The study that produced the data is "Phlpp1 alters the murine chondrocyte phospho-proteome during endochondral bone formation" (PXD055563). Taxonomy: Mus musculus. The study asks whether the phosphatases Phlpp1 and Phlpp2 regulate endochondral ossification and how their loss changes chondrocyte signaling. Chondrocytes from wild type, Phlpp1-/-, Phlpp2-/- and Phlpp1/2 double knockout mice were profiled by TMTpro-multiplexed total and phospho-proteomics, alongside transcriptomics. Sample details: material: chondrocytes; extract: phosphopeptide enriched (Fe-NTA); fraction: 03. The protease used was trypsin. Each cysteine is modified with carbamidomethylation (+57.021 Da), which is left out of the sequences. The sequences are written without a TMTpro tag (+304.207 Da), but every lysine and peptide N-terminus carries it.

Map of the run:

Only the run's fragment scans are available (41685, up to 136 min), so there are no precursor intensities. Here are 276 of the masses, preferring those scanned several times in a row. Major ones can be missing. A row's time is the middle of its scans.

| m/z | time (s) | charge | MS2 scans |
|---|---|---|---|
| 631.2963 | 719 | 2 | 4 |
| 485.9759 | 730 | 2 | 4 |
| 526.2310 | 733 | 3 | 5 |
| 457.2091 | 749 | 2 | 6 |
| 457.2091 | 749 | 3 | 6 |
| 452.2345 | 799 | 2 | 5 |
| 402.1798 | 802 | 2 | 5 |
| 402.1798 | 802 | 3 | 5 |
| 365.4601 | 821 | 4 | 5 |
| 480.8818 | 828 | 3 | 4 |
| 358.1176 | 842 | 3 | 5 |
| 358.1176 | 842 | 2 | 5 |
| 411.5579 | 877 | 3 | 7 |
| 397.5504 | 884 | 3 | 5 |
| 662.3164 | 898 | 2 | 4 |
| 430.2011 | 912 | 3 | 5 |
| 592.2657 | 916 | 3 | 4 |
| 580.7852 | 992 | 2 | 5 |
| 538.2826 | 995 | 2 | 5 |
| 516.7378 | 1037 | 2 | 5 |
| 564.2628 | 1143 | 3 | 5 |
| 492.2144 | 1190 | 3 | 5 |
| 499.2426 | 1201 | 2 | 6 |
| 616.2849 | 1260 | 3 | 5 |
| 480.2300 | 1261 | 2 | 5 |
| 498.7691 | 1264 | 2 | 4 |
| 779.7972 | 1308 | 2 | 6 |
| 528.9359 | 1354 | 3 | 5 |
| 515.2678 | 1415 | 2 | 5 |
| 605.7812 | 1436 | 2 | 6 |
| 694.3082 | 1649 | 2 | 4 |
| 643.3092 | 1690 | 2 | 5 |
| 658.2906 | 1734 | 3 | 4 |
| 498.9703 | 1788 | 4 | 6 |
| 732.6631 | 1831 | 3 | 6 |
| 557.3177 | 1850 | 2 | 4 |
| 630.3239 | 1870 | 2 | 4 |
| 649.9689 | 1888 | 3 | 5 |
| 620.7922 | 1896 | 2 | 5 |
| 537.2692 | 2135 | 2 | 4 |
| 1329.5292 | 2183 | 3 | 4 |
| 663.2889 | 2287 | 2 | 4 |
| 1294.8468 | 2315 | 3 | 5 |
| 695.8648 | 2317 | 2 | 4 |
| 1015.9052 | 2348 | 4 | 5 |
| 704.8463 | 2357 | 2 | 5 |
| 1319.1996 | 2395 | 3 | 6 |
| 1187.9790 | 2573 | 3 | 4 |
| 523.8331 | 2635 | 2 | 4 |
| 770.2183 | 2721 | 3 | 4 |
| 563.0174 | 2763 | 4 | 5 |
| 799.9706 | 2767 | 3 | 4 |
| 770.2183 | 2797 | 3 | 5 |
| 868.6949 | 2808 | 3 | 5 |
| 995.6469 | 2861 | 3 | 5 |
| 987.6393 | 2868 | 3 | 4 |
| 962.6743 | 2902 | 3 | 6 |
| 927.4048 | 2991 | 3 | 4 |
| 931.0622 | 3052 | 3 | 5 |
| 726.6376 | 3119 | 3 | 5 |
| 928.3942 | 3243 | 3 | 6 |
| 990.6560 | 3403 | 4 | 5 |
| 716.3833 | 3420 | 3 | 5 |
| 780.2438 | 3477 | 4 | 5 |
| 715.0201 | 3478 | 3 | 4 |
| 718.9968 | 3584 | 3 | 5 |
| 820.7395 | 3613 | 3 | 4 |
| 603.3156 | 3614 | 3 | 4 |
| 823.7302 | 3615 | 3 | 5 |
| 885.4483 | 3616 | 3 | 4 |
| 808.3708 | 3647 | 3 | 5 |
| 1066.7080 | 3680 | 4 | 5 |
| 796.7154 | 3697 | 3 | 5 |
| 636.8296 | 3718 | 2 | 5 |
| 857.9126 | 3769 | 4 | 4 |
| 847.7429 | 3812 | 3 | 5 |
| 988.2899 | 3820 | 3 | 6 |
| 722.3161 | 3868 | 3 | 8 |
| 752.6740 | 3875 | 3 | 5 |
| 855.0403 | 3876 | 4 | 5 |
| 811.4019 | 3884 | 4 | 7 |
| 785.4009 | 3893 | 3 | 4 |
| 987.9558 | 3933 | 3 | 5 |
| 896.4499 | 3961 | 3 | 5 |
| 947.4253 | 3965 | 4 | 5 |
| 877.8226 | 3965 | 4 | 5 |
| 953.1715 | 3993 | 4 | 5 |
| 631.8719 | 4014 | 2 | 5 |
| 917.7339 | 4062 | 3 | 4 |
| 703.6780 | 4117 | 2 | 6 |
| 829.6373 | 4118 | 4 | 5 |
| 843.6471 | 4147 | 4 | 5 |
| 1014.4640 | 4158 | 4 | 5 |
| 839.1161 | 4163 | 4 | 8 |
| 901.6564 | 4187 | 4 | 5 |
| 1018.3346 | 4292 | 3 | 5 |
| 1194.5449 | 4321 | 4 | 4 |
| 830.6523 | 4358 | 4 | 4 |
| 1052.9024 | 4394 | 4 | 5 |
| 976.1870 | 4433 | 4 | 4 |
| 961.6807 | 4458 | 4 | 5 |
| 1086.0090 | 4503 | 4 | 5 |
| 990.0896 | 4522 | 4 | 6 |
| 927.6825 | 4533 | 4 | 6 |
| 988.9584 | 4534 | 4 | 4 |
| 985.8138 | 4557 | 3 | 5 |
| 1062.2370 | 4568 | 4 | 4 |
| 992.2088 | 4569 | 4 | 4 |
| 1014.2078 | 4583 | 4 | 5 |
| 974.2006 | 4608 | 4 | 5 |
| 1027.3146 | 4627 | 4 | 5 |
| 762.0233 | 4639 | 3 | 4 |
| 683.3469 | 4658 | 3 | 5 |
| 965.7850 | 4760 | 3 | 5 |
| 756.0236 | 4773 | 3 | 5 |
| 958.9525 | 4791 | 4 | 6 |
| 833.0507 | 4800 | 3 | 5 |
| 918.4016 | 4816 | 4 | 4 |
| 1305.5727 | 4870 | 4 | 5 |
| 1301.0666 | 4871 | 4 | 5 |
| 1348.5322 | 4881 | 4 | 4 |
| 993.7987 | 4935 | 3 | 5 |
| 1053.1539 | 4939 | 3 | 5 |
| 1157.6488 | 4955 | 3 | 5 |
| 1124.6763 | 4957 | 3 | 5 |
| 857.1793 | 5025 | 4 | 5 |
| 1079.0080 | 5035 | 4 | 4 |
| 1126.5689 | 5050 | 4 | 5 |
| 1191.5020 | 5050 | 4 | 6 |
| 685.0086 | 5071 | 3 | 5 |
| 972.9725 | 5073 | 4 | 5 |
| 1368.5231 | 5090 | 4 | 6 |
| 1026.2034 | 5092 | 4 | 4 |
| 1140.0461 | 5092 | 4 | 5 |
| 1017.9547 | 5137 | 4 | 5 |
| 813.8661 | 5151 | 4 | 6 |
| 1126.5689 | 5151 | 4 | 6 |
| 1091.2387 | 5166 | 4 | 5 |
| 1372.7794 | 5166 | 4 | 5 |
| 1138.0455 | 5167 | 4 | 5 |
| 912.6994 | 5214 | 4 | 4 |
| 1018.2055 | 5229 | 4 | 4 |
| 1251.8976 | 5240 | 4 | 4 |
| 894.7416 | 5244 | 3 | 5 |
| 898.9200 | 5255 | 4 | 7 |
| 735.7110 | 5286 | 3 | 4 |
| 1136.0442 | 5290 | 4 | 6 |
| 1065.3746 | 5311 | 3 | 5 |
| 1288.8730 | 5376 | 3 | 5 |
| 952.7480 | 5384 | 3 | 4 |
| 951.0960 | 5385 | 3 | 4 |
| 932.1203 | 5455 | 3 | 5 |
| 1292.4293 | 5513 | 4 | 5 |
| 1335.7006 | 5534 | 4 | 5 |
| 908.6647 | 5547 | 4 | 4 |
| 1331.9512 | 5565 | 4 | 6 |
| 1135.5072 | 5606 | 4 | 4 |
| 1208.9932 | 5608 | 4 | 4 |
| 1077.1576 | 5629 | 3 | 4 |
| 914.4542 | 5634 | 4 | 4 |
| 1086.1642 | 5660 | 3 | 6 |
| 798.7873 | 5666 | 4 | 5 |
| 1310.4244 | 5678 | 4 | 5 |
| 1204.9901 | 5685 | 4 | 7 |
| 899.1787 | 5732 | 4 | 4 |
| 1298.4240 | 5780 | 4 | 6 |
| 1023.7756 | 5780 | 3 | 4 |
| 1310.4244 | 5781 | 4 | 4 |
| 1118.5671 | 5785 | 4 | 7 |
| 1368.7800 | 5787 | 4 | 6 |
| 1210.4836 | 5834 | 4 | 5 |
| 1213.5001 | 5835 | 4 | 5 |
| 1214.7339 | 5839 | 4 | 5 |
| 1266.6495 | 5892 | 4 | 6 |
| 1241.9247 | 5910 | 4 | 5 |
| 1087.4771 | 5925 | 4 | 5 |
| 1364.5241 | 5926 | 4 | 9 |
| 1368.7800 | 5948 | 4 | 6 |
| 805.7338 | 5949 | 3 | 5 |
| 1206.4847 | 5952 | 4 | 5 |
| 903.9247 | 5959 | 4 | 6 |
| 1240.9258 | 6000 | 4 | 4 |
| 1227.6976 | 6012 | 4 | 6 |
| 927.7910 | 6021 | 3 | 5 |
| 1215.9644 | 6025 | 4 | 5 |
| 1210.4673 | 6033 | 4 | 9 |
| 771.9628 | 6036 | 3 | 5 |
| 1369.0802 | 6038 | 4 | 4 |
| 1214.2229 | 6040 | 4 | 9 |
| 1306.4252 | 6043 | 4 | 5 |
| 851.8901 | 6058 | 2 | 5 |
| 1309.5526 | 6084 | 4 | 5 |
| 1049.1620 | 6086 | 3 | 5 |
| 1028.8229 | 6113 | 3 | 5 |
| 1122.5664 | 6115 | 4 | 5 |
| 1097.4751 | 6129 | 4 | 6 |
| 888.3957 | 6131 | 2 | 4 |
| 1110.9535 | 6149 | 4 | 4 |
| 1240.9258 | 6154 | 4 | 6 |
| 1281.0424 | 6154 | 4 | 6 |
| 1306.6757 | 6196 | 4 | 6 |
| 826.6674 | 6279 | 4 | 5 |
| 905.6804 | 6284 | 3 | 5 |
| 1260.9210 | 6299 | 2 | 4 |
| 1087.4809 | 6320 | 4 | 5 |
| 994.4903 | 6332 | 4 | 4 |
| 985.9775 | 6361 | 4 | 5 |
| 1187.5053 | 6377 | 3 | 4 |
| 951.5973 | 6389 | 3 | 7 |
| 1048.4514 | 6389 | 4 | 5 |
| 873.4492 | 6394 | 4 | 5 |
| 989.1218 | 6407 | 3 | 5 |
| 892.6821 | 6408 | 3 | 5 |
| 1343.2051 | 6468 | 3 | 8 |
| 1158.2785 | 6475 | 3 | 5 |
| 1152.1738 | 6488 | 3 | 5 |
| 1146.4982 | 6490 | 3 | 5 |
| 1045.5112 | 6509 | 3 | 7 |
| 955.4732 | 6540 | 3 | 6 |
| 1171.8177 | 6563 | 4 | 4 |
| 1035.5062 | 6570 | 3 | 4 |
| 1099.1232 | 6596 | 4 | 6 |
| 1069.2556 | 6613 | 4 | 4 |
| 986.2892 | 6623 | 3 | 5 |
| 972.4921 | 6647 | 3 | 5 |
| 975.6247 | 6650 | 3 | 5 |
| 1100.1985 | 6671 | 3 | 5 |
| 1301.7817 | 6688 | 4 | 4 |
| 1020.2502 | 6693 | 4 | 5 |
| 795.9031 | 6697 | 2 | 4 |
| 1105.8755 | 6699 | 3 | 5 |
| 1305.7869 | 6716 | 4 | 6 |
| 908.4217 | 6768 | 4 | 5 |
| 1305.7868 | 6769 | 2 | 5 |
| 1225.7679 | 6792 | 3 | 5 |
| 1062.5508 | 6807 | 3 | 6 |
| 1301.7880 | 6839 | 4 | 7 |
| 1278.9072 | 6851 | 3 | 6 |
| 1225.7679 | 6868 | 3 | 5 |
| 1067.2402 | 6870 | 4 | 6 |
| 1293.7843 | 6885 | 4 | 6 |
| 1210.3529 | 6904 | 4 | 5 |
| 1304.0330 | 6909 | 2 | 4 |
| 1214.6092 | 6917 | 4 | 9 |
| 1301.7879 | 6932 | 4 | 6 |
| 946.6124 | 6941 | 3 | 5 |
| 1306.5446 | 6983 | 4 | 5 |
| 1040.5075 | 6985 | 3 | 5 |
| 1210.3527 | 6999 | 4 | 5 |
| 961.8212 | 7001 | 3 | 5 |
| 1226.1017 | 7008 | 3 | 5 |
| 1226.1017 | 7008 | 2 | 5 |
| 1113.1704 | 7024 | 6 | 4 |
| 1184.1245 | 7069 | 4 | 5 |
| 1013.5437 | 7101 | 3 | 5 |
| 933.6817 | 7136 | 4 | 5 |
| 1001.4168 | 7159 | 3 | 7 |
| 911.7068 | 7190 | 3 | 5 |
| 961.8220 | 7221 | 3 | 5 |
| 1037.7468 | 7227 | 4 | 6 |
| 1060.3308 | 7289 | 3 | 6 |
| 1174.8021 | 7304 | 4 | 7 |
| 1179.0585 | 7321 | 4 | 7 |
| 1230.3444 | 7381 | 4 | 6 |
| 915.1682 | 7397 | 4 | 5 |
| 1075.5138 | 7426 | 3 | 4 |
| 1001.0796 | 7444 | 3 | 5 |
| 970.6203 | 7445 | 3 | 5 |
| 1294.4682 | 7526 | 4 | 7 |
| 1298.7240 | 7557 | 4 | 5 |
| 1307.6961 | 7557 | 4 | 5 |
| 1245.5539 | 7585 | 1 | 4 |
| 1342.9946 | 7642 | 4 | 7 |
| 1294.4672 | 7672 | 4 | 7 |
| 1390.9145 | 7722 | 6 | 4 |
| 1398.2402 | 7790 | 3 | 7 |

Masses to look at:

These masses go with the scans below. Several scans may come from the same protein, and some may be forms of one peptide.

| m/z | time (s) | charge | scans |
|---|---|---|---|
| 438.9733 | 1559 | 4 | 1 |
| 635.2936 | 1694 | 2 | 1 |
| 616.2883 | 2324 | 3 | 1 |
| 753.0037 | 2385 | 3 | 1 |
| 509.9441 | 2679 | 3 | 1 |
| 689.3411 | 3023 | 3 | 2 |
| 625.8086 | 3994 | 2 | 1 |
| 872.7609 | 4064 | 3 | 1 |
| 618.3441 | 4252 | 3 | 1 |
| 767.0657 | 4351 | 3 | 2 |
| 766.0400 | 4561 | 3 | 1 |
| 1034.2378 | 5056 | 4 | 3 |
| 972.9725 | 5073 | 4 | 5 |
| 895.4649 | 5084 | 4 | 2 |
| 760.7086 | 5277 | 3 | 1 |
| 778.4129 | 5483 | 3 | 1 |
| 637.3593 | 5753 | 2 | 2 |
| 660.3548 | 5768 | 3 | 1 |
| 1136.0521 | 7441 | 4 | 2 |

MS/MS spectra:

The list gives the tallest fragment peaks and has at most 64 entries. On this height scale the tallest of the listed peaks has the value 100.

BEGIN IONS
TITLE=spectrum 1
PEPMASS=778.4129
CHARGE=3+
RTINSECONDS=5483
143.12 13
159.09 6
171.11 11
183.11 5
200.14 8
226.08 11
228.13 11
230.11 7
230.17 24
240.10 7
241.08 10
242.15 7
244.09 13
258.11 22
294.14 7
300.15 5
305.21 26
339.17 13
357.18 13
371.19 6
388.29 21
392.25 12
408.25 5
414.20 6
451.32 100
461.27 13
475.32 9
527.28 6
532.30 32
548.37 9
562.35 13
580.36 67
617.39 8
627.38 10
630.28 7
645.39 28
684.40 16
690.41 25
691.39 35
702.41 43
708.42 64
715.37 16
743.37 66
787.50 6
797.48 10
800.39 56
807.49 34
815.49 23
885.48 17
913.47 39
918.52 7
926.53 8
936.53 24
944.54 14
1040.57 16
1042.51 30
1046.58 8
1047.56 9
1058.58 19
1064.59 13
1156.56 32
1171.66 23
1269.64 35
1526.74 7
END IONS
Candidate sequences:
1. SS(ph)AIGIENIQEVQEK (prob. 95%)
Protein: Rap1 GTPase-activating protein (Rap1gap, A2ALS7)
Fragment matches: 451.32 y1; 580.36 y2; 743.37 b4; 708.42 y3; 800.39 b5; 702.41 b5-H3PO4; 913.47 b6; 1269.64 b9; 691.39 y3-NH3; 807.49 y4; 532.30 b3-H3PO4; 1156.56 b8; 1042.51 b7; 645.39 b4-H3PO4; 305.21 tag ion; 690.41 y3-H2O; 936.53 y5; 1171.66 b9-H3PO4; 815.49 b6-H3PO4; 258.11 internal QE; 1058.58 b8-H3PO4; 885.48 a6; 715.37 a4; 944.54 b7-H3PO4; 1064.59 y6; 461.27 b2-H3PO4; 357.18 internal IEN; 143.12 internal IG-CO; 244.09 internal EN; 562.35 y2-H2O; 339.17 internal IEN-H2O; 392.25 b1; 171.11 internal IG; 226.08 internal EN-H2O; 228.13 internal NI; 1047.56 y6-NH3; 200.14 internal NI-CO; 1046.58 y6-H2O; 918.52 y5-H2O; 230.11 internal QE-CO; 1526.74 b11; 240.10 internal QE-H2O; 242.15 internal IQ; 630.28 b3; 414.20 internal GIEN; 371.19 internal IQE; 300.15 internal GIE

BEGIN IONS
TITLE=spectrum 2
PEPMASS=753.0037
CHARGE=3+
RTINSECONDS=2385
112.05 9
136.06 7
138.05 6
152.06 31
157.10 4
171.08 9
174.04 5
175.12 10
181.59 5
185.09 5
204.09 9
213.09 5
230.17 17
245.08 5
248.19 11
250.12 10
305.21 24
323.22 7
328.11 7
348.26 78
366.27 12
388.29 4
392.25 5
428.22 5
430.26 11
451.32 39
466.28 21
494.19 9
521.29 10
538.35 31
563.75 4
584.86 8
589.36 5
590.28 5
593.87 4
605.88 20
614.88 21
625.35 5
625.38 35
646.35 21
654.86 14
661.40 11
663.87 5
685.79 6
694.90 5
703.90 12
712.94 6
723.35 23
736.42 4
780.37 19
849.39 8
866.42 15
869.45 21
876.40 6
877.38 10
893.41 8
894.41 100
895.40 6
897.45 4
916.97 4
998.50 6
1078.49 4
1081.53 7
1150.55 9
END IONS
Candidate sequences:
1. SESDGNPST(ph)EDESSK (prob. 65%)
2. SESDGNPS(ph)TEDESSK (prob. 35%)
The peaks do not settle the modification site.
Protein: Homeobox protein SIX4 (Six4, Q61321)
Fragment matches (best match): 894.41 b6; 451.32 y1; 625.38 y3; 538.35 y2; 305.21 tag ion; 723.35 b4; 869.45 y5; 780.37 b5; 866.42 a6; 877.38 b6-NH3; 521.29 b2; 1081.53 y7-H3PO4; 998.50 y6; 876.40 b6-H2O; 392.25 b1; 736.42 y4-H2O; 1078.49 b8

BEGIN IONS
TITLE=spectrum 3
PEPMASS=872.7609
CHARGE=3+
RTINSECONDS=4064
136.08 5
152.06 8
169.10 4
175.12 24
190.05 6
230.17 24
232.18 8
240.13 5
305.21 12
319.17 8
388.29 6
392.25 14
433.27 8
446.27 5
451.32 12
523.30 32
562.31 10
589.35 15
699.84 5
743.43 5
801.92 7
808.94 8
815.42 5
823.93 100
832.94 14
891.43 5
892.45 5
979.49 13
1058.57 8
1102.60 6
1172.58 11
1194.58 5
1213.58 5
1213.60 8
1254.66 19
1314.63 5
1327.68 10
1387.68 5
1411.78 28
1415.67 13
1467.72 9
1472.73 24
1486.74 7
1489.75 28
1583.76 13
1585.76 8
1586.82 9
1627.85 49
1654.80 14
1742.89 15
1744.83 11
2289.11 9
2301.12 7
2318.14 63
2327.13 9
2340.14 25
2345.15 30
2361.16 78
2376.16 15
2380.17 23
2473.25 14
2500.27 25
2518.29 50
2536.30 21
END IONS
Candidate sequences:
1. STS(ph)VDDTDKSSSEAIMVR (prob. 55%)
2. ST(ph)SVDDTDKSSSEAIMVR (prob. 45%)
The peaks do not settle the modification site.
Protein: Cordon-bleu protein-like 1 (Cobll1, Q3UMF0)
Fragment matches (best match): 1627.85 y12; 1411.78 y10; 175.12 y1; 589.35 y5; 1742.89 y13; 392.25 b1; 979.49 y9; 305.21 tag ion; 562.31 b3-H3PO4; 891.43 b6-H3PO4; 892.45 y8

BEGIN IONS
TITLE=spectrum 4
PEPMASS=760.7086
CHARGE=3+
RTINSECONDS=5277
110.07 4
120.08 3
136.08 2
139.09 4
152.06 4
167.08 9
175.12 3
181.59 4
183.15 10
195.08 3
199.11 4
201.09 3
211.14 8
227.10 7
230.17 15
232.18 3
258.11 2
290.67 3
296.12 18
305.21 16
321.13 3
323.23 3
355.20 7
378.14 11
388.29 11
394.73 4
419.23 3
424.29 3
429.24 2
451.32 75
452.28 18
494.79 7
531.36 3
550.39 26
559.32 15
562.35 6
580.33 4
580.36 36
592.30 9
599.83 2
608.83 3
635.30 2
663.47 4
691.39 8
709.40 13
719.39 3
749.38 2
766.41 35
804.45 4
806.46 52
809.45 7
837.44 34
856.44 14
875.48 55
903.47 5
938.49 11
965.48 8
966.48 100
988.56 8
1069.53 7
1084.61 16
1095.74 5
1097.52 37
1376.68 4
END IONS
Candidate sequences:
1. FQEGAEMPLS(ph)PEEK (prob. 99%)
Protein: Zinc finger protein 768 (Znf768, Q8R0T2)
Fragment matches: 966.48 b6; 451.32 y1; 875.48 y5-H3PO4; 806.46 y4; 1097.52 b7; 580.36 y2; 766.41 b4; 837.44 b5; 452.28 b1; 305.21 tag ion; 709.40 y3; 938.49 a6; 378.14 internal PLS(ph); 183.15 internal PL-CO; 592.30 y7 2+; 988.56 y6-H3PO4; 211.14 internal PL; 691.39 y3-H2O; 227.10 internal PE; 494.79 y6-H3PO4 2+; 1069.53 a7; 809.45 a5; 562.35 y2-H2O; 1376.68 b10-H3PO4; 199.11 internal PE-CO; 394.73 y4-H2O 2+; 120.08 immonium F; 608.83 y8-H3PO4 2+; 424.29 a1; 201.09 internal AE; 749.38 b4-NH3; 258.11 internal QE

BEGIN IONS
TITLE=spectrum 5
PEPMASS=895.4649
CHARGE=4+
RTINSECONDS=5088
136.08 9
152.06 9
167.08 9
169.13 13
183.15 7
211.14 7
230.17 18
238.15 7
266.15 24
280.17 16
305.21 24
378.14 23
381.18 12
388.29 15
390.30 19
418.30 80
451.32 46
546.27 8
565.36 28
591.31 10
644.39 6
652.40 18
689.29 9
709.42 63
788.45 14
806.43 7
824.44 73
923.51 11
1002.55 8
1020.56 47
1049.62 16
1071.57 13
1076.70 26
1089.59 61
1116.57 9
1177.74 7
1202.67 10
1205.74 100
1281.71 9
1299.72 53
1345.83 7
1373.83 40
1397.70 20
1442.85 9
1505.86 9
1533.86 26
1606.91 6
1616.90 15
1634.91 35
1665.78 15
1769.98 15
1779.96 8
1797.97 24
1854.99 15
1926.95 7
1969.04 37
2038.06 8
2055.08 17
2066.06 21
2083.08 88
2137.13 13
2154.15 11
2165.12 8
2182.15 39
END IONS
Candidate sequences:
1. LPEKEPACTYGNNVPLS(ph)PVDGSNK (prob. 99%)
Protein: Cordon-bleu protein-like 1 (Cobll1, Q3UMF0)
Fragment matches: 1205.74 b5; 2083.08 b13; 418.30 b1; 824.44 y5; 709.42 y4; 1089.59 y8-H3PO4; 1299.72 y10-H3PO4; 1020.56 y7; 451.32 y1; 1373.83 b7; 2182.15 b14; 1969.04 b12; 1634.91 b9; 565.36 y2; 1533.86 b8; 1076.70 b4; 305.21 tag ion; 1797.97 b10; 378.14 internal PLS(ph); 2066.06 b13-NH3; 1397.70 y10; 390.30 a1; 652.40 y3; 2055.08 a13; 1769.98 a10; 1616.90 b9-H2O; 1854.99 b11; 788.45 internal PEKE; 923.51 y6; 2154.15 a14; 1202.67 y9-H3PO4; 136.08 immonium Y; 1505.86 a8; 689.29 internal PLS(ph)PVD; 1002.55 y7-H2O; 1779.96 b10-H2O; 2165.12 b14-NH3; 1177.74 a5; 806.43 y5-H2O; 211.14 internal PL; 183.15 internal PL-CO; 1345.83 a7; 1606.91 a9; 644.39 b3

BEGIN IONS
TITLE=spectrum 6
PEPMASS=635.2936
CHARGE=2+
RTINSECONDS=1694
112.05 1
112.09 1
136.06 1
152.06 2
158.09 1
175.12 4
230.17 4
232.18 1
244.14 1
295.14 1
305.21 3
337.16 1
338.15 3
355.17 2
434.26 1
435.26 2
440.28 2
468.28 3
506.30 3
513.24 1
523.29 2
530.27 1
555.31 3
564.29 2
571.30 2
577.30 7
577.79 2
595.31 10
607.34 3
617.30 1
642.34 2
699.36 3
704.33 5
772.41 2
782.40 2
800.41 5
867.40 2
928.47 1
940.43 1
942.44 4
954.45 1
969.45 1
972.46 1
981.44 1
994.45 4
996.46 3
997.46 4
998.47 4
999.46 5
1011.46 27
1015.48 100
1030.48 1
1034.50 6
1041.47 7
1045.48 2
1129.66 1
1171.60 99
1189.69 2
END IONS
Candidate sequences:
1. YSSGTQS(ph)R (prob. 90%)
Protein: Adhesion G protein-coupled receptor L2 (Adgrl2, Q8JZZ7)
Fragment matches: 704.33 y7-H3PO4; 800.41 b5; 175.12 y1; 468.28 b1; 699.36 b4; 555.31 b2; 305.21 tag ion; 642.34 b3; 772.41 a5; 782.40 b5-H2O; 440.28 a1; 244.14 y2-H3PO4; 617.30 y6-H3PO4; 158.09 y1-NH3; 530.27 y5-H3PO4; 112.09 immonium R-NH3; 928.47 b6

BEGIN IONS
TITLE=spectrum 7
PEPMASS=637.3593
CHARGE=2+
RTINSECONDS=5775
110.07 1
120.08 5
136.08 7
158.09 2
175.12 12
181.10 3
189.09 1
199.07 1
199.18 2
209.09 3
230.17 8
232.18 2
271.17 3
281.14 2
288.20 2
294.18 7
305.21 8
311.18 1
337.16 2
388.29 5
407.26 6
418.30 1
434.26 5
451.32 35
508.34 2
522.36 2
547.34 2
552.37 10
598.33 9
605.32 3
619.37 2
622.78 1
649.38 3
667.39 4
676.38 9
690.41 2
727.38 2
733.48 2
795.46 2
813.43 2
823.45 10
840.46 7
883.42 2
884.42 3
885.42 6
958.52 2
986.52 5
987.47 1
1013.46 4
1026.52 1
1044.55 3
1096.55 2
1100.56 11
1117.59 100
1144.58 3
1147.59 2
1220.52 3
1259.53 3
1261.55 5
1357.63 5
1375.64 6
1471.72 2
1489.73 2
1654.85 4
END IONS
Candidate sequences:
1. ELEFYLR (prob. 99%)
Protein: Small ribosomal subunit protein eS8 (Rps8, P62242)
Fragment matches: 175.12 y1; 823.45 b4; 676.38 b3; 598.33 y4; 305.21 tag ion; 136.08 immonium Y; 840.46 y6; 120.08 immonium F; 986.52 b5; 434.26 b1; 271.17 y2-NH3; 795.46 a4; 158.09 y1-NH3; 958.52 a5; 547.34 b2; 288.20 y2; 727.38 y5

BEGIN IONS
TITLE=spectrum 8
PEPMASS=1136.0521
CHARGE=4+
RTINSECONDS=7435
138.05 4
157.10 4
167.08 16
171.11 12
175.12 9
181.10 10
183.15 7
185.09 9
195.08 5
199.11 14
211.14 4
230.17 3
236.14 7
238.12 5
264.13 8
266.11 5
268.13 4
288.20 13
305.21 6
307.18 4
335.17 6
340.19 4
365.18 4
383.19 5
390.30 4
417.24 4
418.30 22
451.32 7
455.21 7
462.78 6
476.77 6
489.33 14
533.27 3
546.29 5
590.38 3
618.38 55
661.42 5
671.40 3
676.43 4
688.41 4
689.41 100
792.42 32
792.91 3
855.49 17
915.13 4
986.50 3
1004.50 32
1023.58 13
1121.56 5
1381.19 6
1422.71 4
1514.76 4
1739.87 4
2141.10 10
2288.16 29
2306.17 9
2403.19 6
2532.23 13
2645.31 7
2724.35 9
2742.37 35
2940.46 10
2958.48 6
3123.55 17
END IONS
Candidate sequences:
1. LAEAPS(ph)PAPTPSPTPLEDFGLQTSASPGRLS(ph)PDFVEELR (prob. 65%)
2. LAEAPS(ph)PAPTPSPTPLEDFGLQTSAS(ph)PGRLSPDFVEELR (prob. 20%)
3. LAEAPS(ph)PAPTPSPTPLEDFGLQTS(ph)ASPGRLSPDFVEELR (prob. 5%)
The peaks do not settle the modification site.
Protein: Isoform 1 of Protein scribble homolog (Scrib, Q80U72-1) (or a close relative)
Fragment matches (best match): 689.41 b4; 618.38 b3; 2742.37 y25-H3PO4; 1004.50 y8; 792.42 y6; 2288.16 y21-H3PO4; 418.30 b1; 855.49 b6-H3PO4; 167.08 internal PS-H2O; 199.11 internal PT; 489.33 b2; 1023.58 b8-H3PO4; 2532.23 y23-H3PO4; 288.20 y2; 171.11 internal GL; 2141.10 y20-H3PO4; 2940.46 y27-H3PO4; 181.10 internal PT-H2O; 185.09 internal PS; 175.12 y1; 183.15 internal PL-CO; 2645.31 y24-H3PO4; 455.21 internal PLED; 305.21 tag ion; 2403.19 y22-H3PO4; 661.42 a4; 383.19 internal PTPS; 546.29 y4; 1121.56 b8; 390.30 a1; 340.19 internal PLE; 417.24 y3; 157.10 internal PS-CO; 211.14 internal PL; 986.50 y8-H2O; 671.40 b4-H2O; 590.38 a3

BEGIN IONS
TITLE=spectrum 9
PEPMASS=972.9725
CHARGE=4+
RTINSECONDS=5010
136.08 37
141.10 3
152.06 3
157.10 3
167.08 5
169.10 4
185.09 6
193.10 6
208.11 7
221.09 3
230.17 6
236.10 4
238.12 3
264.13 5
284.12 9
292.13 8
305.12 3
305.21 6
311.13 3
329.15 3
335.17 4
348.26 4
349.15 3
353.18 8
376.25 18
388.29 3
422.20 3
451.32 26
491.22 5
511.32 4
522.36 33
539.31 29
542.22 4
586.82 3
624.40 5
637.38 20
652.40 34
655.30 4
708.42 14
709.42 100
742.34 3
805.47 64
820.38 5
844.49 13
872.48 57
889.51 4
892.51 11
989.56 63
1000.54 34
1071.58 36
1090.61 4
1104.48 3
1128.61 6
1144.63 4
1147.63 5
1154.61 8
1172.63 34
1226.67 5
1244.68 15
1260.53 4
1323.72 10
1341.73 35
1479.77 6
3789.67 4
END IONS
Candidate sequences:
1. AYLGYQATPSGSSGSLSTSSSSS(ph)PPGTPSPADAK (prob. 30%)
2. AYLGYQATPS(ph)GSSGSLSTSSSSSPPGTPSPADAK (prob. 10%)
3. AYLGYQATPSGS(ph)SGSLSTSSSSSPPGTPSPADAK (prob. 10%)
4. AYLGYQATPSGSSGS(ph)LSTSSSSSPPGTPSPADAK (prob. 5%)
The peaks do not settle the modification site.
Protein: CCAAT/enhancer-binding protein beta (Cebpb, P28033), if the peptide is right
Fragment matches (best match): 709.42 b4; 805.47 y5; 989.56 y7; 872.48 b5; 136.08 immonium Y; 1071.58 b7; 1341.73 y11; 1172.63 b8; 1000.54 b6; 652.40 b3; 522.36 y2; 539.31 b2; 451.32 y1; 637.38 y3; 376.25 b1; 1244.68 y10; 708.42 y4; 844.49 a5; 892.51 y6; 1323.72 y11-H2O; 284.12 internal PAD; 292.13 internal YQ; 1154.61 b8-H2O; 353.18 internal PPGT; 305.21 tag ion; 193.10 internal GY-CO; 185.09 internal PS; 624.40 a3; 1147.63 y9; 167.08 internal PS-H2O; 1226.67 y10-H2O; 264.13 internal YQ-CO; 348.26 a1; 1090.61 y8; 511.32 a2; 1144.63 a8; 169.10 internal PA; 157.10 internal PS-CO; 349.15 internal GYQ; 329.15 internal PSGS; 221.09 internal GY; 141.10 internal PA-CO

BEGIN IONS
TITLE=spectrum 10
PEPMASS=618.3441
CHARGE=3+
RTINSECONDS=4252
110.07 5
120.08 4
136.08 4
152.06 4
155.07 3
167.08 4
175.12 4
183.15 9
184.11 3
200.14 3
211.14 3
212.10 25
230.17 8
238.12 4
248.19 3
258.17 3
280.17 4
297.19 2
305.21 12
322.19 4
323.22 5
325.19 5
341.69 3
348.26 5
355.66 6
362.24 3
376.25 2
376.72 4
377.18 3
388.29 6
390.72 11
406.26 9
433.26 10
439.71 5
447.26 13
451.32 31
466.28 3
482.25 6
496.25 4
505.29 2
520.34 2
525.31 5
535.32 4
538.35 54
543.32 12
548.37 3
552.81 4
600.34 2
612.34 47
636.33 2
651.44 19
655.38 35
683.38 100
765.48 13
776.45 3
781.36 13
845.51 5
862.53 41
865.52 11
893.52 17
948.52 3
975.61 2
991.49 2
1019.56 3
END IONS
Candidate sequences:
1. THS(ph)APLPNISK (prob. 99%)
Protein: Cordon-bleu protein-like 1 (Cobll1, Q3UMF0)
Fragment matches: 683.38 b4-H3PO4; 538.35 y2; 612.34 parent-H2O 3+; 862.53 y5; 451.32 y1; 212.10 internal PN; 651.44 y3; 893.52 b6-H3PO4; 447.26 b6-H3PO4 2+; 765.48 y4; 781.36 b4; 305.21 tag ion; 543.32 b2; 390.72 b5-H3PO4 2+; 183.15 internal PL-CO; 406.26 b1; 355.66 b3 2+; 525.31 b2-H2O; 110.07 immonium H; 325.19 internal LPN; 439.71 b5 2+; 845.51 y5-NH3; 552.81 b8-H3PO4 2+; 496.25 b6 2+; 184.11 internal PN-CO; 211.14 internal PL; 520.34 y2-H2O; 975.61 y6; 991.49 b6

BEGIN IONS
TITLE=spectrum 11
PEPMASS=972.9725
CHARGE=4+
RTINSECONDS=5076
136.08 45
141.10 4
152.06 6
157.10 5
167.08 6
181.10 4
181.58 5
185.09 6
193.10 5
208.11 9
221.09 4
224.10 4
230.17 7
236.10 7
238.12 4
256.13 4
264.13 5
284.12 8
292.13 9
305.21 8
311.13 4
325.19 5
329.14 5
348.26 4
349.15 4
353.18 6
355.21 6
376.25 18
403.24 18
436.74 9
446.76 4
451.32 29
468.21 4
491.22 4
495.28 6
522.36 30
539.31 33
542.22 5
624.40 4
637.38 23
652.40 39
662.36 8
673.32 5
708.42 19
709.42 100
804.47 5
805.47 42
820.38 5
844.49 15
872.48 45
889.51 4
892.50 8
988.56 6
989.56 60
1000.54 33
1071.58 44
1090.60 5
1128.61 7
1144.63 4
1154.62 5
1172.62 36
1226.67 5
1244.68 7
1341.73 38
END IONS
Candidate sequences:
1. AYLGYQATPSGSSGSLSTSSSSS(ph)PPGTPSPADAK (prob. 20%)
2. AYLGYQATPSGS(ph)SGSLSTSSSSSPPGTPSPADAK (prob. 10%)
3. AYLGYQATPS(ph)GSSGSLSTSSSSSPPGTPSPADAK (prob. 10%)
4. AYLGYQATPSGSSGS(ph)LSTSSSSSPPGTPSPADAK (prob. 10%)
The peaks do not settle the modification site.
Protein: CCAAT/enhancer-binding protein beta (Cebpb, P28033), if the peptide is right
Fragment matches (best match): 709.42 b4; 989.56 y7; 136.08 immonium Y; 872.48 b5; 1071.58 b7; 805.47 y5; 652.40 b3; 1341.73 y11; 1172.62 b8; 1000.54 b6; 539.31 b2; 522.36 y2; 451.32 y1; 637.38 y3; 708.42 y4; 376.25 b1; 403.24 y5 2+; 844.49 a5; 292.13 internal YQ; 892.50 y6; 305.21 tag ion; 662.36 y11-H2O 2+; 284.12 internal PAD; 1244.68 y10; 495.28 y7 2+; 167.08 internal PS-H2O; 185.09 internal PS; 353.18 internal PPGT; 1154.62 b8-H2O; 193.10 internal GY-CO; 157.10 internal PS-CO; 1090.60 y8; 264.13 internal YQ-CO; 1226.67 y10-H2O; 329.14 internal PSGS; 221.09 internal GY; 446.76 y6 2+; 348.26 a1; 256.13 internal PGT; 468.21 internal PSPAD; 238.12 internal PGT-H2O; 349.15 internal GYQ; 1144.63 a8; 624.40 a3

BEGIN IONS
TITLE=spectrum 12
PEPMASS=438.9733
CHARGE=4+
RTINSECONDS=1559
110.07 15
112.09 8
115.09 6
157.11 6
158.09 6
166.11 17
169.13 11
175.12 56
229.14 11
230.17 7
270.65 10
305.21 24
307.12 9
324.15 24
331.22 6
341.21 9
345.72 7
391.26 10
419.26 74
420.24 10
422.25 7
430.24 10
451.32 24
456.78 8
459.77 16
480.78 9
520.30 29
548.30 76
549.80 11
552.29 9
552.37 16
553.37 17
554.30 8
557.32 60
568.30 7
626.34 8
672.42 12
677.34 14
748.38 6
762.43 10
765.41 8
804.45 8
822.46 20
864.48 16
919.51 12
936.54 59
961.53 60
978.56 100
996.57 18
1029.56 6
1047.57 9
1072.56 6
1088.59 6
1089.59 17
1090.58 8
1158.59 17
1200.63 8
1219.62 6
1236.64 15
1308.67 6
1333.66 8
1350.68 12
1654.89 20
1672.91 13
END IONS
Candidate sequences:
1. NEEPVRS(ph)PERR (prob. 99%)
Protein: SWI/SNF complex subunit SMARCC1 (Smarcc1, P97496)
Fragment matches: 978.56 y8-H3PO4; 548.30 b2; 419.26 b1; 557.32 y4; 175.12 y1; 520.30 a2; 305.21 tag ion; 166.11 y2 2+; 1236.64 y10-H3PO4; 677.34 b3; 549.80 b7-H3PO4 2+; 270.65 y4-NH3 2+; 391.26 a1; 112.09 immonium R-NH3; 626.34 y5-H3PO4; 554.30 y9-H3PO4 2+; 157.11 y1-H2O; 1029.56 b6; 158.09 y1-NH3; 331.22 y2

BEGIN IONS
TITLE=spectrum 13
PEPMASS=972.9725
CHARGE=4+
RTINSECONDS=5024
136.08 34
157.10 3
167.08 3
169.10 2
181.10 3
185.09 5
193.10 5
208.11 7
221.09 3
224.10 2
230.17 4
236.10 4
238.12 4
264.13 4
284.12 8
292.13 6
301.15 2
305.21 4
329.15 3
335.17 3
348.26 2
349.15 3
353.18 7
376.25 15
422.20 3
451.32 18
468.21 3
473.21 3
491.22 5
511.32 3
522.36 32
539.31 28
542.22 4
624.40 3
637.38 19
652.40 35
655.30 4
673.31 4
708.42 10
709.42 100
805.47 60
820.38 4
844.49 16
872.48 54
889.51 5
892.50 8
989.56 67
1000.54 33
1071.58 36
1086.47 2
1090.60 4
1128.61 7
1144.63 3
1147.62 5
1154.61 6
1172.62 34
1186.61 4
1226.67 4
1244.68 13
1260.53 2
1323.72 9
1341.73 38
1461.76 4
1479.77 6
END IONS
Candidate sequences:
1. AYLGYQATPSGSSGSLSTSSSSS(ph)PPGTPSPADAK (prob. 20%)
2. AYLGYQATPS(ph)GSSGSLSTSSSSSPPGTPSPADAK (prob. 10%)
3. AYLGYQATPSGS(ph)SGSLSTSSSSSPPGTPSPADAK (prob. 10%)
4. AYLGYQATPSGSSGS(ph)LSTSSSSSPPGTPSPADAK (prob. 10%)
The peaks do not settle the modification site.
Protein: CCAAT/enhancer-binding protein beta (Cebpb, P28033), if the peptide is right
Fragment matches (best match): 709.42 b4; 989.56 y7; 805.47 y5; 872.48 b5; 1341.73 y11; 1071.58 b7; 652.40 b3; 1172.62 b8; 136.08 immonium Y; 1000.54 b6; 522.36 y2; 539.31 b2; 637.38 y3; 451.32 y1; 844.49 a5; 376.25 b1; 1244.68 y10; 708.42 y4; 1323.72 y11-H2O; 284.12 internal PAD; 892.50 y6; 353.18 internal PPGT; 1154.61 b8-H2O; 292.13 internal YQ; 193.10 internal GY-CO; 1147.62 y9; 185.09 internal PS; 1090.60 y8; 264.13 internal YQ-CO; 305.21 tag ion; 1226.67 y10-H2O; 167.08 internal PS-H2O; 221.09 internal GY; 624.40 a3; 511.32 a2; 1144.63 a8; 157.10 internal PS-CO; 329.15 internal PSGS; 349.15 internal GYQ; 468.21 internal PSPAD; 348.26 a1; 301.15 internal QAT; 169.10 internal PA

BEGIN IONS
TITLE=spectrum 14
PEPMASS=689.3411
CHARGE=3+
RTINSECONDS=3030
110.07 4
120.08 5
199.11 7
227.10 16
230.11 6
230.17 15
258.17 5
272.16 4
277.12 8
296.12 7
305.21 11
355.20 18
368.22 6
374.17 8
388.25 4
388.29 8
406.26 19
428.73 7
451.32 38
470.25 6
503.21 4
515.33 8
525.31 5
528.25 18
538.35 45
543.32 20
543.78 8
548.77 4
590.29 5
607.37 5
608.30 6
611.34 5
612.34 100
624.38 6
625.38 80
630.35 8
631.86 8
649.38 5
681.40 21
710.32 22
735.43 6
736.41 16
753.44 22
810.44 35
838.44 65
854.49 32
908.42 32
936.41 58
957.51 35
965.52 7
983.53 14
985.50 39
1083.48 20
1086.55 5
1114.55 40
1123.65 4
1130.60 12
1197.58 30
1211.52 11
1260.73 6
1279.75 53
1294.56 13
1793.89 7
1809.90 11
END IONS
Candidate sequences:
1. THS(ph)PEFETQSSK (prob. 99%)
Protein: Zinc finger protein 768 (Znf768, Q8R0T2)
Fragment matches: 612.34 b3-H3PO4; 625.38 y3; 838.44 b5-H3PO4; 936.41 b5; 538.35 y2; 1114.55 b7-H3PO4; 985.50 b6-H3PO4; 451.32 y1; 854.49 y5; 908.42 a5; 710.32 b3; 753.44 y4; 543.32 b2; 1083.48 b6; 406.26 b1; 355.20 b4-H3PO4 2+; 227.10 internal PE; 736.41 y4-NH3; 983.53 y6; 1130.60 y7; 305.21 tag ion; 374.17 internal PEF; 515.33 a2; 277.12 internal EF; 199.11 internal PE-CO; 965.52 y6-H2O; 608.30 b8-H3PO4 2+; 368.22 y4-H2O 2+; 735.43 y4-H2O; 230.11 internal TQ; 120.08 immonium F; 525.31 b2-H2O; 607.37 y3-H2O; 110.07 immonium H; 272.16 b2 2+; 503.21 internal PEFE

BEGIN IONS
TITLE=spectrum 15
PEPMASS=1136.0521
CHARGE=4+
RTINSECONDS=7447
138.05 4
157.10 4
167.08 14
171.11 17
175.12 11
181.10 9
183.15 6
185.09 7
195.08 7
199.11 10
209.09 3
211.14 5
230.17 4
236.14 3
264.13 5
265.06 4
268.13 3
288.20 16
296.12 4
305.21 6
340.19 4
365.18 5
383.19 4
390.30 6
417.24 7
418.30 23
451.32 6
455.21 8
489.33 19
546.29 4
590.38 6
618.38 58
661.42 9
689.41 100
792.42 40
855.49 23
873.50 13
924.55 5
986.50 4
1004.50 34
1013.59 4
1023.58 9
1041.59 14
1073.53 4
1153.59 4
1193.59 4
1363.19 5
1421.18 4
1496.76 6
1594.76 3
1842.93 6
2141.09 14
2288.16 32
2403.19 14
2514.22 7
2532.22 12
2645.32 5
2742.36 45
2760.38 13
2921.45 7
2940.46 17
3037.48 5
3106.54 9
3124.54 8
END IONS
Candidate sequences:
1. LAEAPSPAPT(ph)PSPTPLEDFGLQTSASPGRLS(ph)PDFVEELR (prob. 60%)
2. LAEAPSPAPTPS(ph)PTPLEDFGLQTSASPGRLS(ph)PDFVEELR (prob. 30%)
3. LAEAPSPAPTPSPT(ph)PLEDFGLQTSASPGRLS(ph)PDFVEELR (prob. 5%)
The peaks do not settle the modification site.
Protein: Isoform 1 of Protein scribble homolog (Scrib, Q80U72-1) (or a close relative)
Fragment matches (best match): 689.41 b4; 618.38 b3; 2742.36 y25-H3PO4; 792.42 y6; 1004.50 y8; 2288.16 y21-H3PO4; 418.30 b1; 855.49 b6-H2O; 489.33 b2; 2940.46 y27-H3PO4; 171.11 internal GL; 288.20 y2; 2141.09 y20-H3PO4; 2403.19 y22-H3PO4; 1041.59 b8; 167.08 internal PS-H2O; 873.50 b6; 2532.22 y23-H3PO4; 175.12 y1; 199.11 internal PT; 1023.58 b8-H2O; 661.42 a4; 181.10 internal PT-H2O; 3124.54 y29-H3PO4; 455.21 internal PLED; 417.24 y3; 185.09 internal PS; 1842.93 y17-H3PO4; 390.30 a1; 590.38 a3; 305.21 tag ion; 183.15 internal PL-CO; 2645.32 y24-H3PO4; 211.14 internal PL; 383.19 internal PSPT; 340.19 internal PLE; 265.06 internal S(ph)P; 986.50 y8-H2O; 1013.59 a8; 546.29 y4; 1073.53 y9-H3PO4; 157.10 internal PS-CO; 1594.76 y13

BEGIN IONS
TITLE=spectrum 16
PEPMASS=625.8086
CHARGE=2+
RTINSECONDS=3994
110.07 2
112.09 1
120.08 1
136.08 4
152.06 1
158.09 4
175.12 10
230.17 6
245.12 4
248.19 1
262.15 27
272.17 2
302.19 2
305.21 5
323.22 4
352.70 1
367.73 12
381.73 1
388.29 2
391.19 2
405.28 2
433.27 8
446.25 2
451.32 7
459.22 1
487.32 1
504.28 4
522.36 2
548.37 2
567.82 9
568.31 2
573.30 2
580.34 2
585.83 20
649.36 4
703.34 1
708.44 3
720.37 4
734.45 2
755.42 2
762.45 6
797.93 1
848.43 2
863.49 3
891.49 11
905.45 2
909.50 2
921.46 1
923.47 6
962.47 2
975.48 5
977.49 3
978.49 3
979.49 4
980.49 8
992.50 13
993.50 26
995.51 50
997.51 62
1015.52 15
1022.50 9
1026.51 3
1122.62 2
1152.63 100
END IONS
Candidate sequences:
1. QFS(ph)LESR (prob. 99%)
Protein: Fibroblast growth factor receptor 4 (Fgfr4, Q03142)
Fragment matches: 262.15 y2; 891.49 b5-H3PO4; 175.12 y1; 433.27 b1; 762.45 b4-H3PO4; 305.21 tag ion; 720.37 y6-H3PO4; 504.28 y4; 649.36 b3-H3PO4; 245.12 y2-NH3; 158.09 y1-NH3; 580.34 b2; 573.30 y5-H3PO4; 405.28 a1; 391.19 y3; 112.09 immonium R-NH3; 120.08 immonium F

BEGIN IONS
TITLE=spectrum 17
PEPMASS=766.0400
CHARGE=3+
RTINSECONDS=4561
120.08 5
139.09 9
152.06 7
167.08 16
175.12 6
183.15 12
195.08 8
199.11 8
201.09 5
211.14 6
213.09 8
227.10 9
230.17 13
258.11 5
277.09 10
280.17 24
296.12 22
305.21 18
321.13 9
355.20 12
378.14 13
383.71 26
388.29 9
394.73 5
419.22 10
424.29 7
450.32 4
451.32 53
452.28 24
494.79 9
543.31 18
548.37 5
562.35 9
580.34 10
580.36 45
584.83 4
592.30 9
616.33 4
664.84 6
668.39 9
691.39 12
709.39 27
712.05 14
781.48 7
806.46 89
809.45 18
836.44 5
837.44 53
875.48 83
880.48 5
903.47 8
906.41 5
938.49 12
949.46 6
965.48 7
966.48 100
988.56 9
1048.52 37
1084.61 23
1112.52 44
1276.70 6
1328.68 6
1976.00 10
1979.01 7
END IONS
Relative to scan 4, this peptide measures about 15.99 Da heavier. The peaks in common include that scan's b1, b5, b6, y1, y2, y4 and y7 2+.
Candidate sequences:
1. FQEGAEM(ox)PLS(ph)PEEK (prob. 99%)
Protein: Zinc finger protein 768 (Znf768, Q8R0T2)
Fragment matches: 966.48 b6; 806.46 y4; 875.48 y5-H3PO4; 837.44 b5; 451.32 y1; 580.36 y2; 709.39 b3; 452.28 b1; 809.45 a5; 305.21 tag ion; 543.31 y7-H3PO4 2+; 378.14 internal PLS(ph); 938.49 a6; 183.15 internal PL-CO; 691.39 y3-H2O; 277.09 internal EM(ox); 580.34 b2; 562.35 y2-H2O; 592.30 y7 2+; 227.10 internal PE; 494.79 y6-H3PO4 2+; 988.56 y6-H3PO4; 199.11 internal PE-CO; 424.29 a1; 211.14 internal PL; 949.46 b6-NH3; 201.09 internal AE; 120.08 immonium F; 394.73 y4-H2O 2+; 258.11 internal QE

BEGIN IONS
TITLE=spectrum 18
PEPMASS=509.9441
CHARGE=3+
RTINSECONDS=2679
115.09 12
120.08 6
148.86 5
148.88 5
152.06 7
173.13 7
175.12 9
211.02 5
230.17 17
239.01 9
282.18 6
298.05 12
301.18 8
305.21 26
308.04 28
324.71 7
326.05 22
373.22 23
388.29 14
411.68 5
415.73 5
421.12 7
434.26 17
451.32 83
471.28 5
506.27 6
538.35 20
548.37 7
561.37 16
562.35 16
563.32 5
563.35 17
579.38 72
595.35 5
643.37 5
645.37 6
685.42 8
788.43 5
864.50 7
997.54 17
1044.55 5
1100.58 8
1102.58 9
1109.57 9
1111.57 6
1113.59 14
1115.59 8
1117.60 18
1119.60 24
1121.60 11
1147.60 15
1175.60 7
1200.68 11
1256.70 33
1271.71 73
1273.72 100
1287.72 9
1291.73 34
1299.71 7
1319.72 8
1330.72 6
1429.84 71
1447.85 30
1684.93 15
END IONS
Candidate sequences:
1. RSQS(ph)FSK (prob. 65%)
2. RS(ph)QSFSK (prob. 25%)
The peaks do not settle the modification site.
Protein: Cordon-bleu protein-like 1 (Cobll1, Q3UMF0)
Fragment matches (best match): 451.32 y1; 305.21 tag ion; 373.22 b4-H3PO4 2+; 538.35 y2; 685.42 y3; 120.08 immonium F

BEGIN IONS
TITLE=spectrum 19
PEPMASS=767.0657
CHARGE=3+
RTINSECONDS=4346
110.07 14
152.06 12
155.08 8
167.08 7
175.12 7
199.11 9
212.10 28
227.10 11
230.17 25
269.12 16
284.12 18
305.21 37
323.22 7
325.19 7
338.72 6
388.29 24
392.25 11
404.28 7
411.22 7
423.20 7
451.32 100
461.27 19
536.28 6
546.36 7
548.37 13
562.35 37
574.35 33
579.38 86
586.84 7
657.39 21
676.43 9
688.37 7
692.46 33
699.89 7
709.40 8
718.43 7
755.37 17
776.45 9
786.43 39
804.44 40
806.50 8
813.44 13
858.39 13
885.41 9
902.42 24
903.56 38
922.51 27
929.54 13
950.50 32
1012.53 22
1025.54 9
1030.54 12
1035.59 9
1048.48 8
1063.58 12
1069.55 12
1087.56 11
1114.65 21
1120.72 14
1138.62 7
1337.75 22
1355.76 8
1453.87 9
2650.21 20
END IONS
Candidate sequences:
1. SS(ph)ITEPEGPGGPNIQK (prob. 80%)
2. SSIT(ph)EPEGPGGPNIQK (prob. 15%)
The peaks do not settle the modification site.
Protein: Apoptosis-stimulating of p53 protein 1 (Ppp1r13b, Q62415)
Fragment matches (best match): 451.32 y1; 579.38 y2; 804.44 b5-H3PO4; 903.56 y5; 562.35 y2-NH3; 305.21 tag ion; 574.35 b3-H3PO4; 692.46 y3; 212.10 internal PN; 902.42 b5; 1114.65 y8; 461.27 b2-H3PO4; 284.12 internal PEG; 755.37 b4-H2O; 269.12 internal GPN; 1030.54 b7-H3PO4; 227.10 internal EP; 392.25 b1; 1087.56 b8-H3PO4; 199.11 internal EP-CO; 155.08 internal GP; 806.50 y4; 423.20 internal PGGPN; 325.19 internal PNI; 536.28 internal PGGPNI

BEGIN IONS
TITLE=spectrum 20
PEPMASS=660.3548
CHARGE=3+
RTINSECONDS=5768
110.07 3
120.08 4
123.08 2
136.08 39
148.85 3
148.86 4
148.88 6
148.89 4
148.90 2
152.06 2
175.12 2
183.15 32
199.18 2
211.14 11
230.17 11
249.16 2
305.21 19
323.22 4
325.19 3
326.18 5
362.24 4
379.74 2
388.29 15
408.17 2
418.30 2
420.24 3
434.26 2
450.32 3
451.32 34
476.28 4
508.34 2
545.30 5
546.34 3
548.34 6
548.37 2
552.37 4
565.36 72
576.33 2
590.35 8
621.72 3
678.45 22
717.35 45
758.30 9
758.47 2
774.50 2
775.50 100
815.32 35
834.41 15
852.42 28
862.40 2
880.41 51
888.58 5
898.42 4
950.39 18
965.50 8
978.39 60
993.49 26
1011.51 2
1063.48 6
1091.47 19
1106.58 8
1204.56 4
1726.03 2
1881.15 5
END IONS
Candidate sequences:
1. GNS(ph)DGYIIPINK (prob. 99%)
Protein: Adhesion G protein-coupled receptor L2 (Adgrl2, Q8JZZ7)
Fragment matches: 775.50 y4; 565.36 y2; 978.39 b6; 880.41 b6-H3PO4; 717.35 b5-H3PO4; 136.08 immonium Y; 815.32 b5; 451.32 y1; 183.15 internal IP-CO; 993.49 b7-H3PO4; 678.45 y3; 305.21 tag ion; 1091.47 b7; 950.39 a6; 211.14 internal IP; 758.30 b4; 1106.58 b8-H3PO4; 548.34 y2-NH3; 1063.48 a7; 888.58 y5; 545.30 b3-H3PO4; 476.28 b2; 1204.56 b8; 362.24 b1; 325.19 internal PIN; 758.47 y4-NH3; 379.74 y4-NH3 2+

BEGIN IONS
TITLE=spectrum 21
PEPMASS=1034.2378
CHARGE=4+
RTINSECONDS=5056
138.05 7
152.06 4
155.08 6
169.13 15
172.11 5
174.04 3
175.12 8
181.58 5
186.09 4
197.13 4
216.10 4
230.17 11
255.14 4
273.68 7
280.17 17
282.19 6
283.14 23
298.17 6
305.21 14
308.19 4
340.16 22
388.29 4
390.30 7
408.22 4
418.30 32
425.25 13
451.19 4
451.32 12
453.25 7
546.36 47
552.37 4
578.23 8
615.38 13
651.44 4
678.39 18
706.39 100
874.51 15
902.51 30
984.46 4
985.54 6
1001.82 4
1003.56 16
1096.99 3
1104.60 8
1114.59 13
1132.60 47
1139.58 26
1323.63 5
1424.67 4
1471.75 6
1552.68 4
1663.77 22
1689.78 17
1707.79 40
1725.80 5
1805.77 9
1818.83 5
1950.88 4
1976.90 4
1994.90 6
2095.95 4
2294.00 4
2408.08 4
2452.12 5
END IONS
Candidate sequences:
1. LQCPVTEPGQGILENTGTEPGETS(ph)DKECNER (prob. 90%)
2. LQCPVTEPGQGILENTGTEPGET(ph)SDKECNER (prob. 5%)
The peaks do not settle the modification site.
Protein: Splicing regulator SDE2 (Sde2, Q8K1J5)
Fragment matches (best match): 706.39 b3; 546.36 b2; 1132.60 b7; 1707.79 y12-H3PO4; 418.30 b1; 902.51 b5; 1139.58 y6; 283.14 internal PGQ; 340.16 internal PGQG; 678.39 a3; 1003.56 b6; 874.51 a5; 169.13 internal PV-CO; 305.21 tag ion; 1114.59 b7-H2O; 1805.77 y12; 578.23 y4; 175.12 y1; 1104.60 a7; 390.30 a1; 453.25 internal PGQGI; 1471.75 b11; 985.54 b6-H2O; 155.08 internal PG; 1994.90 y15-H3PO4; 2452.12 y19-H3PO4; 1323.63 y8-H3PO4; 216.10 internal NT; 2095.95 y16-H3PO4; 186.09 internal GQ; 1424.67 y9-H3PO4; 197.13 internal PV

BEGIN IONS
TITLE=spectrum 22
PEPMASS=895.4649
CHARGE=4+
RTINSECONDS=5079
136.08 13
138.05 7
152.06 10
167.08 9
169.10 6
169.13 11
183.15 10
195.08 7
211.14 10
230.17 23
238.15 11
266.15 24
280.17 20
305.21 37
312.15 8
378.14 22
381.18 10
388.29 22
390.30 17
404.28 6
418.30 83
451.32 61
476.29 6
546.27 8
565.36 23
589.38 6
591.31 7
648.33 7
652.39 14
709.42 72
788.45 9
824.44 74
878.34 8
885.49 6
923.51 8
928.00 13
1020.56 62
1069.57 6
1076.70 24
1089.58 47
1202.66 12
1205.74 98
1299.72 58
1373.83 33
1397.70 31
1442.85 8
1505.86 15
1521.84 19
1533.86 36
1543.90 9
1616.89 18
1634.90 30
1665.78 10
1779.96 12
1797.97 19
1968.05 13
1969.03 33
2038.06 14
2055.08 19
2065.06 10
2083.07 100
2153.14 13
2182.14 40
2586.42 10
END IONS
The same precursor as scan 5 and at about the same time. Shared peaks include scan 5's y1, y2, y3, y4, y5, y6, y7 and y10.
Candidate sequences:
1. LPEKEPACTYGNNVPLS(ph)PVDGSNK (prob. 99%)
Protein: Cordon-bleu protein-like 1 (Cobll1, Q3UMF0)
Fragment matches: 2083.07 b13; 1205.74 b5; 418.30 b1; 824.44 y5; 709.42 y4; 1020.56 y7; 451.32 y1; 1299.72 y10-H3PO4; 1089.58 y8-H3PO4; 2182.14 b14; 305.21 tag ion; 1533.86 b8; 1969.03 b12; 1373.83 b7; 1397.70 y10; 1634.90 b9; 1076.70 b4; 565.36 y2; 378.14 internal PLS(ph); 1797.97 b10; 2055.08 a13; 1616.89 b9-H2O; 390.30 a1; 1505.86 a8; 652.39 y3; 136.08 immonium Y; 928.00 b11 2+; 1779.96 b10-H2O; 1202.66 y9-H3PO4; 183.15 internal PL-CO; 211.14 internal PL; 2065.06 b13-H2O; 788.45 internal PEKE; 923.51 y6; 312.15 internal PVD; 169.10 internal PA

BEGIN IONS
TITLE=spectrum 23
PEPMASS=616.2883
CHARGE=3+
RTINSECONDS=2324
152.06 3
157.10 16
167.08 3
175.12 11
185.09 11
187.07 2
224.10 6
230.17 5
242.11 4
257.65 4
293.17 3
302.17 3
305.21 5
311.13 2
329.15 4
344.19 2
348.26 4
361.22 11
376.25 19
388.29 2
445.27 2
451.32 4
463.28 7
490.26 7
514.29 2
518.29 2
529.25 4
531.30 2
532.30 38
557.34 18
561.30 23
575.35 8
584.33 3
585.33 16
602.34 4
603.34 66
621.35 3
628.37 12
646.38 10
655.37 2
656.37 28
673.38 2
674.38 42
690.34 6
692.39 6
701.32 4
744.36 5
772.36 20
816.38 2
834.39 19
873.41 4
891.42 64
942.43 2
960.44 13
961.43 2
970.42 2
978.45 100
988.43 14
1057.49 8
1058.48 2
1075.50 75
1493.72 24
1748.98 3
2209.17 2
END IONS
Candidate sequences:
1. ASS(ph)AAPSGSGEAESVR (prob. 98%)
Protein: Pantothenate kinase 2, mitochondrial (Pank2, Q7M753)
Fragment matches: 978.45 y10; 1075.50 y11; 603.34 b4-H3PO4; 891.42 y9; 674.38 b5-H3PO4; 532.30 b3-H3PO4; 561.30 y5; 772.36 b5; 376.25 b1; 834.39 y8; 157.10 internal PS-CO; 960.44 y10-H2O; 361.22 y3; 175.12 y1; 185.09 internal PS; 1057.49 y11-H2O; 490.26 y4; 463.28 b2; 690.34 y6; 224.10 internal PSG-H2O; 305.21 tag ion; 744.36 a5; 873.41 y9-H2O; 348.26 a1; 529.25 y11-H2O 2+; 242.11 internal PSG; 701.32 b4; 329.15 internal PSGS; 167.08 internal PS-H2O; 1058.48 y11-NH3; 187.07 internal GE; 961.43 y10-NH3; 344.19 y3-NH3; 816.38 y8-H2O; 445.27 b2-H2O

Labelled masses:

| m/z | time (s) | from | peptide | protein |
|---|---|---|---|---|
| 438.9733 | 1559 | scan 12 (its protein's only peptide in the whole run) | NEEPVRS(ph)PERR | Smarcc1 (rests on one peptide) |
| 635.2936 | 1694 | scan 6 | YSSGTQS(ph)R | Adgrl2 |
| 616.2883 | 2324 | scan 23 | ASS(ph)AAPSGSGEAESVR | Pank2 |
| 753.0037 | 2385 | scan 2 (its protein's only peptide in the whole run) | SESDGNPST(ph)EDESSK (site uncertain) | Six4 (rests on one peptide) |
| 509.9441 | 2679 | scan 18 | RSQS(ph)FSK (site uncertain) | Cobll1 |
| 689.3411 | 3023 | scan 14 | THS(ph)PEFETQSSK | Znf768 |
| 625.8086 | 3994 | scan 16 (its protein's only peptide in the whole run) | QFS(ph)LESR | Fgfr4 (rests on one peptide) |
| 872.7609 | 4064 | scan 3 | STS(ph)VDDTDKSSSEAIMVR (site uncertain) | Cobll1 |
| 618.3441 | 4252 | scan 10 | THS(ph)APLPNISK | Cobll1 |
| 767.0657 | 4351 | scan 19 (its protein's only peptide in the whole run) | SS(ph)ITEPEGPGGPNIQK (site uncertain) | Ppp1r13b (rests on one peptide) |
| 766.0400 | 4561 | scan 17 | FQEGAEM(ox)PLS(ph)PEEK | Znf768 |
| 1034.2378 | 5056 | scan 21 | LQCPVTEPGQGILENTGTEPGETS(ph)DKECNER (site uncertain) | Sde2 |
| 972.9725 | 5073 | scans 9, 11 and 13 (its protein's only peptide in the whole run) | AYLGYQATPSGSSGSLSTSSSSS(ph)PPGTPSPADAK (only a guess) | Cebpb, if the peptide is right (rests on one peptide) |
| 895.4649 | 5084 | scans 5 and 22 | LPEKEPACTYGNNVPLS(ph)PVDGSNK | Cobll1 |
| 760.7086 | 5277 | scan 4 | FQEGAEMPLS(ph)PEEK | Znf768 |
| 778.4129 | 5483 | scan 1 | SS(ph)AIGIENIQEVQEK | Rap1gap |
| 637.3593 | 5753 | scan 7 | ELEFYLR | Rps8 |
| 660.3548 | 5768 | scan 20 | GNS(ph)DGYIIPINK | Adgrl2 |
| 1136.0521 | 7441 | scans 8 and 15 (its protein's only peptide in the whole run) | LAEAPS(ph)PAPTPSPTPLEDFGLQTSASPGRLS(ph)PDFVEELR (site uncertain) | Scrib (or a close relative) (rests on one peptide) |

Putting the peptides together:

- Scans 3, 5, 10, 18 and 22: 4 peptides of Cordon-bleu protein-like 1 (Cobll1, Q3UMF0). These scans cover residues 364-381, 754-777, 1005-1015 and 1140-1146 of its 1273 residues.
- Scans 4, 14 and 17: 2 peptides of Zinc finger protein 768 (Znf768, Q8R0T2). These scans cover residues 189-214 of its 568 residues.
- Scans 6 and 20: 2 peptides of Adhesion G protein-coupled receptor L2 (Adgrl2, Q8JZZ7). These scans cover residues 1156-1163 and 1456-1467 of its 1487 residues.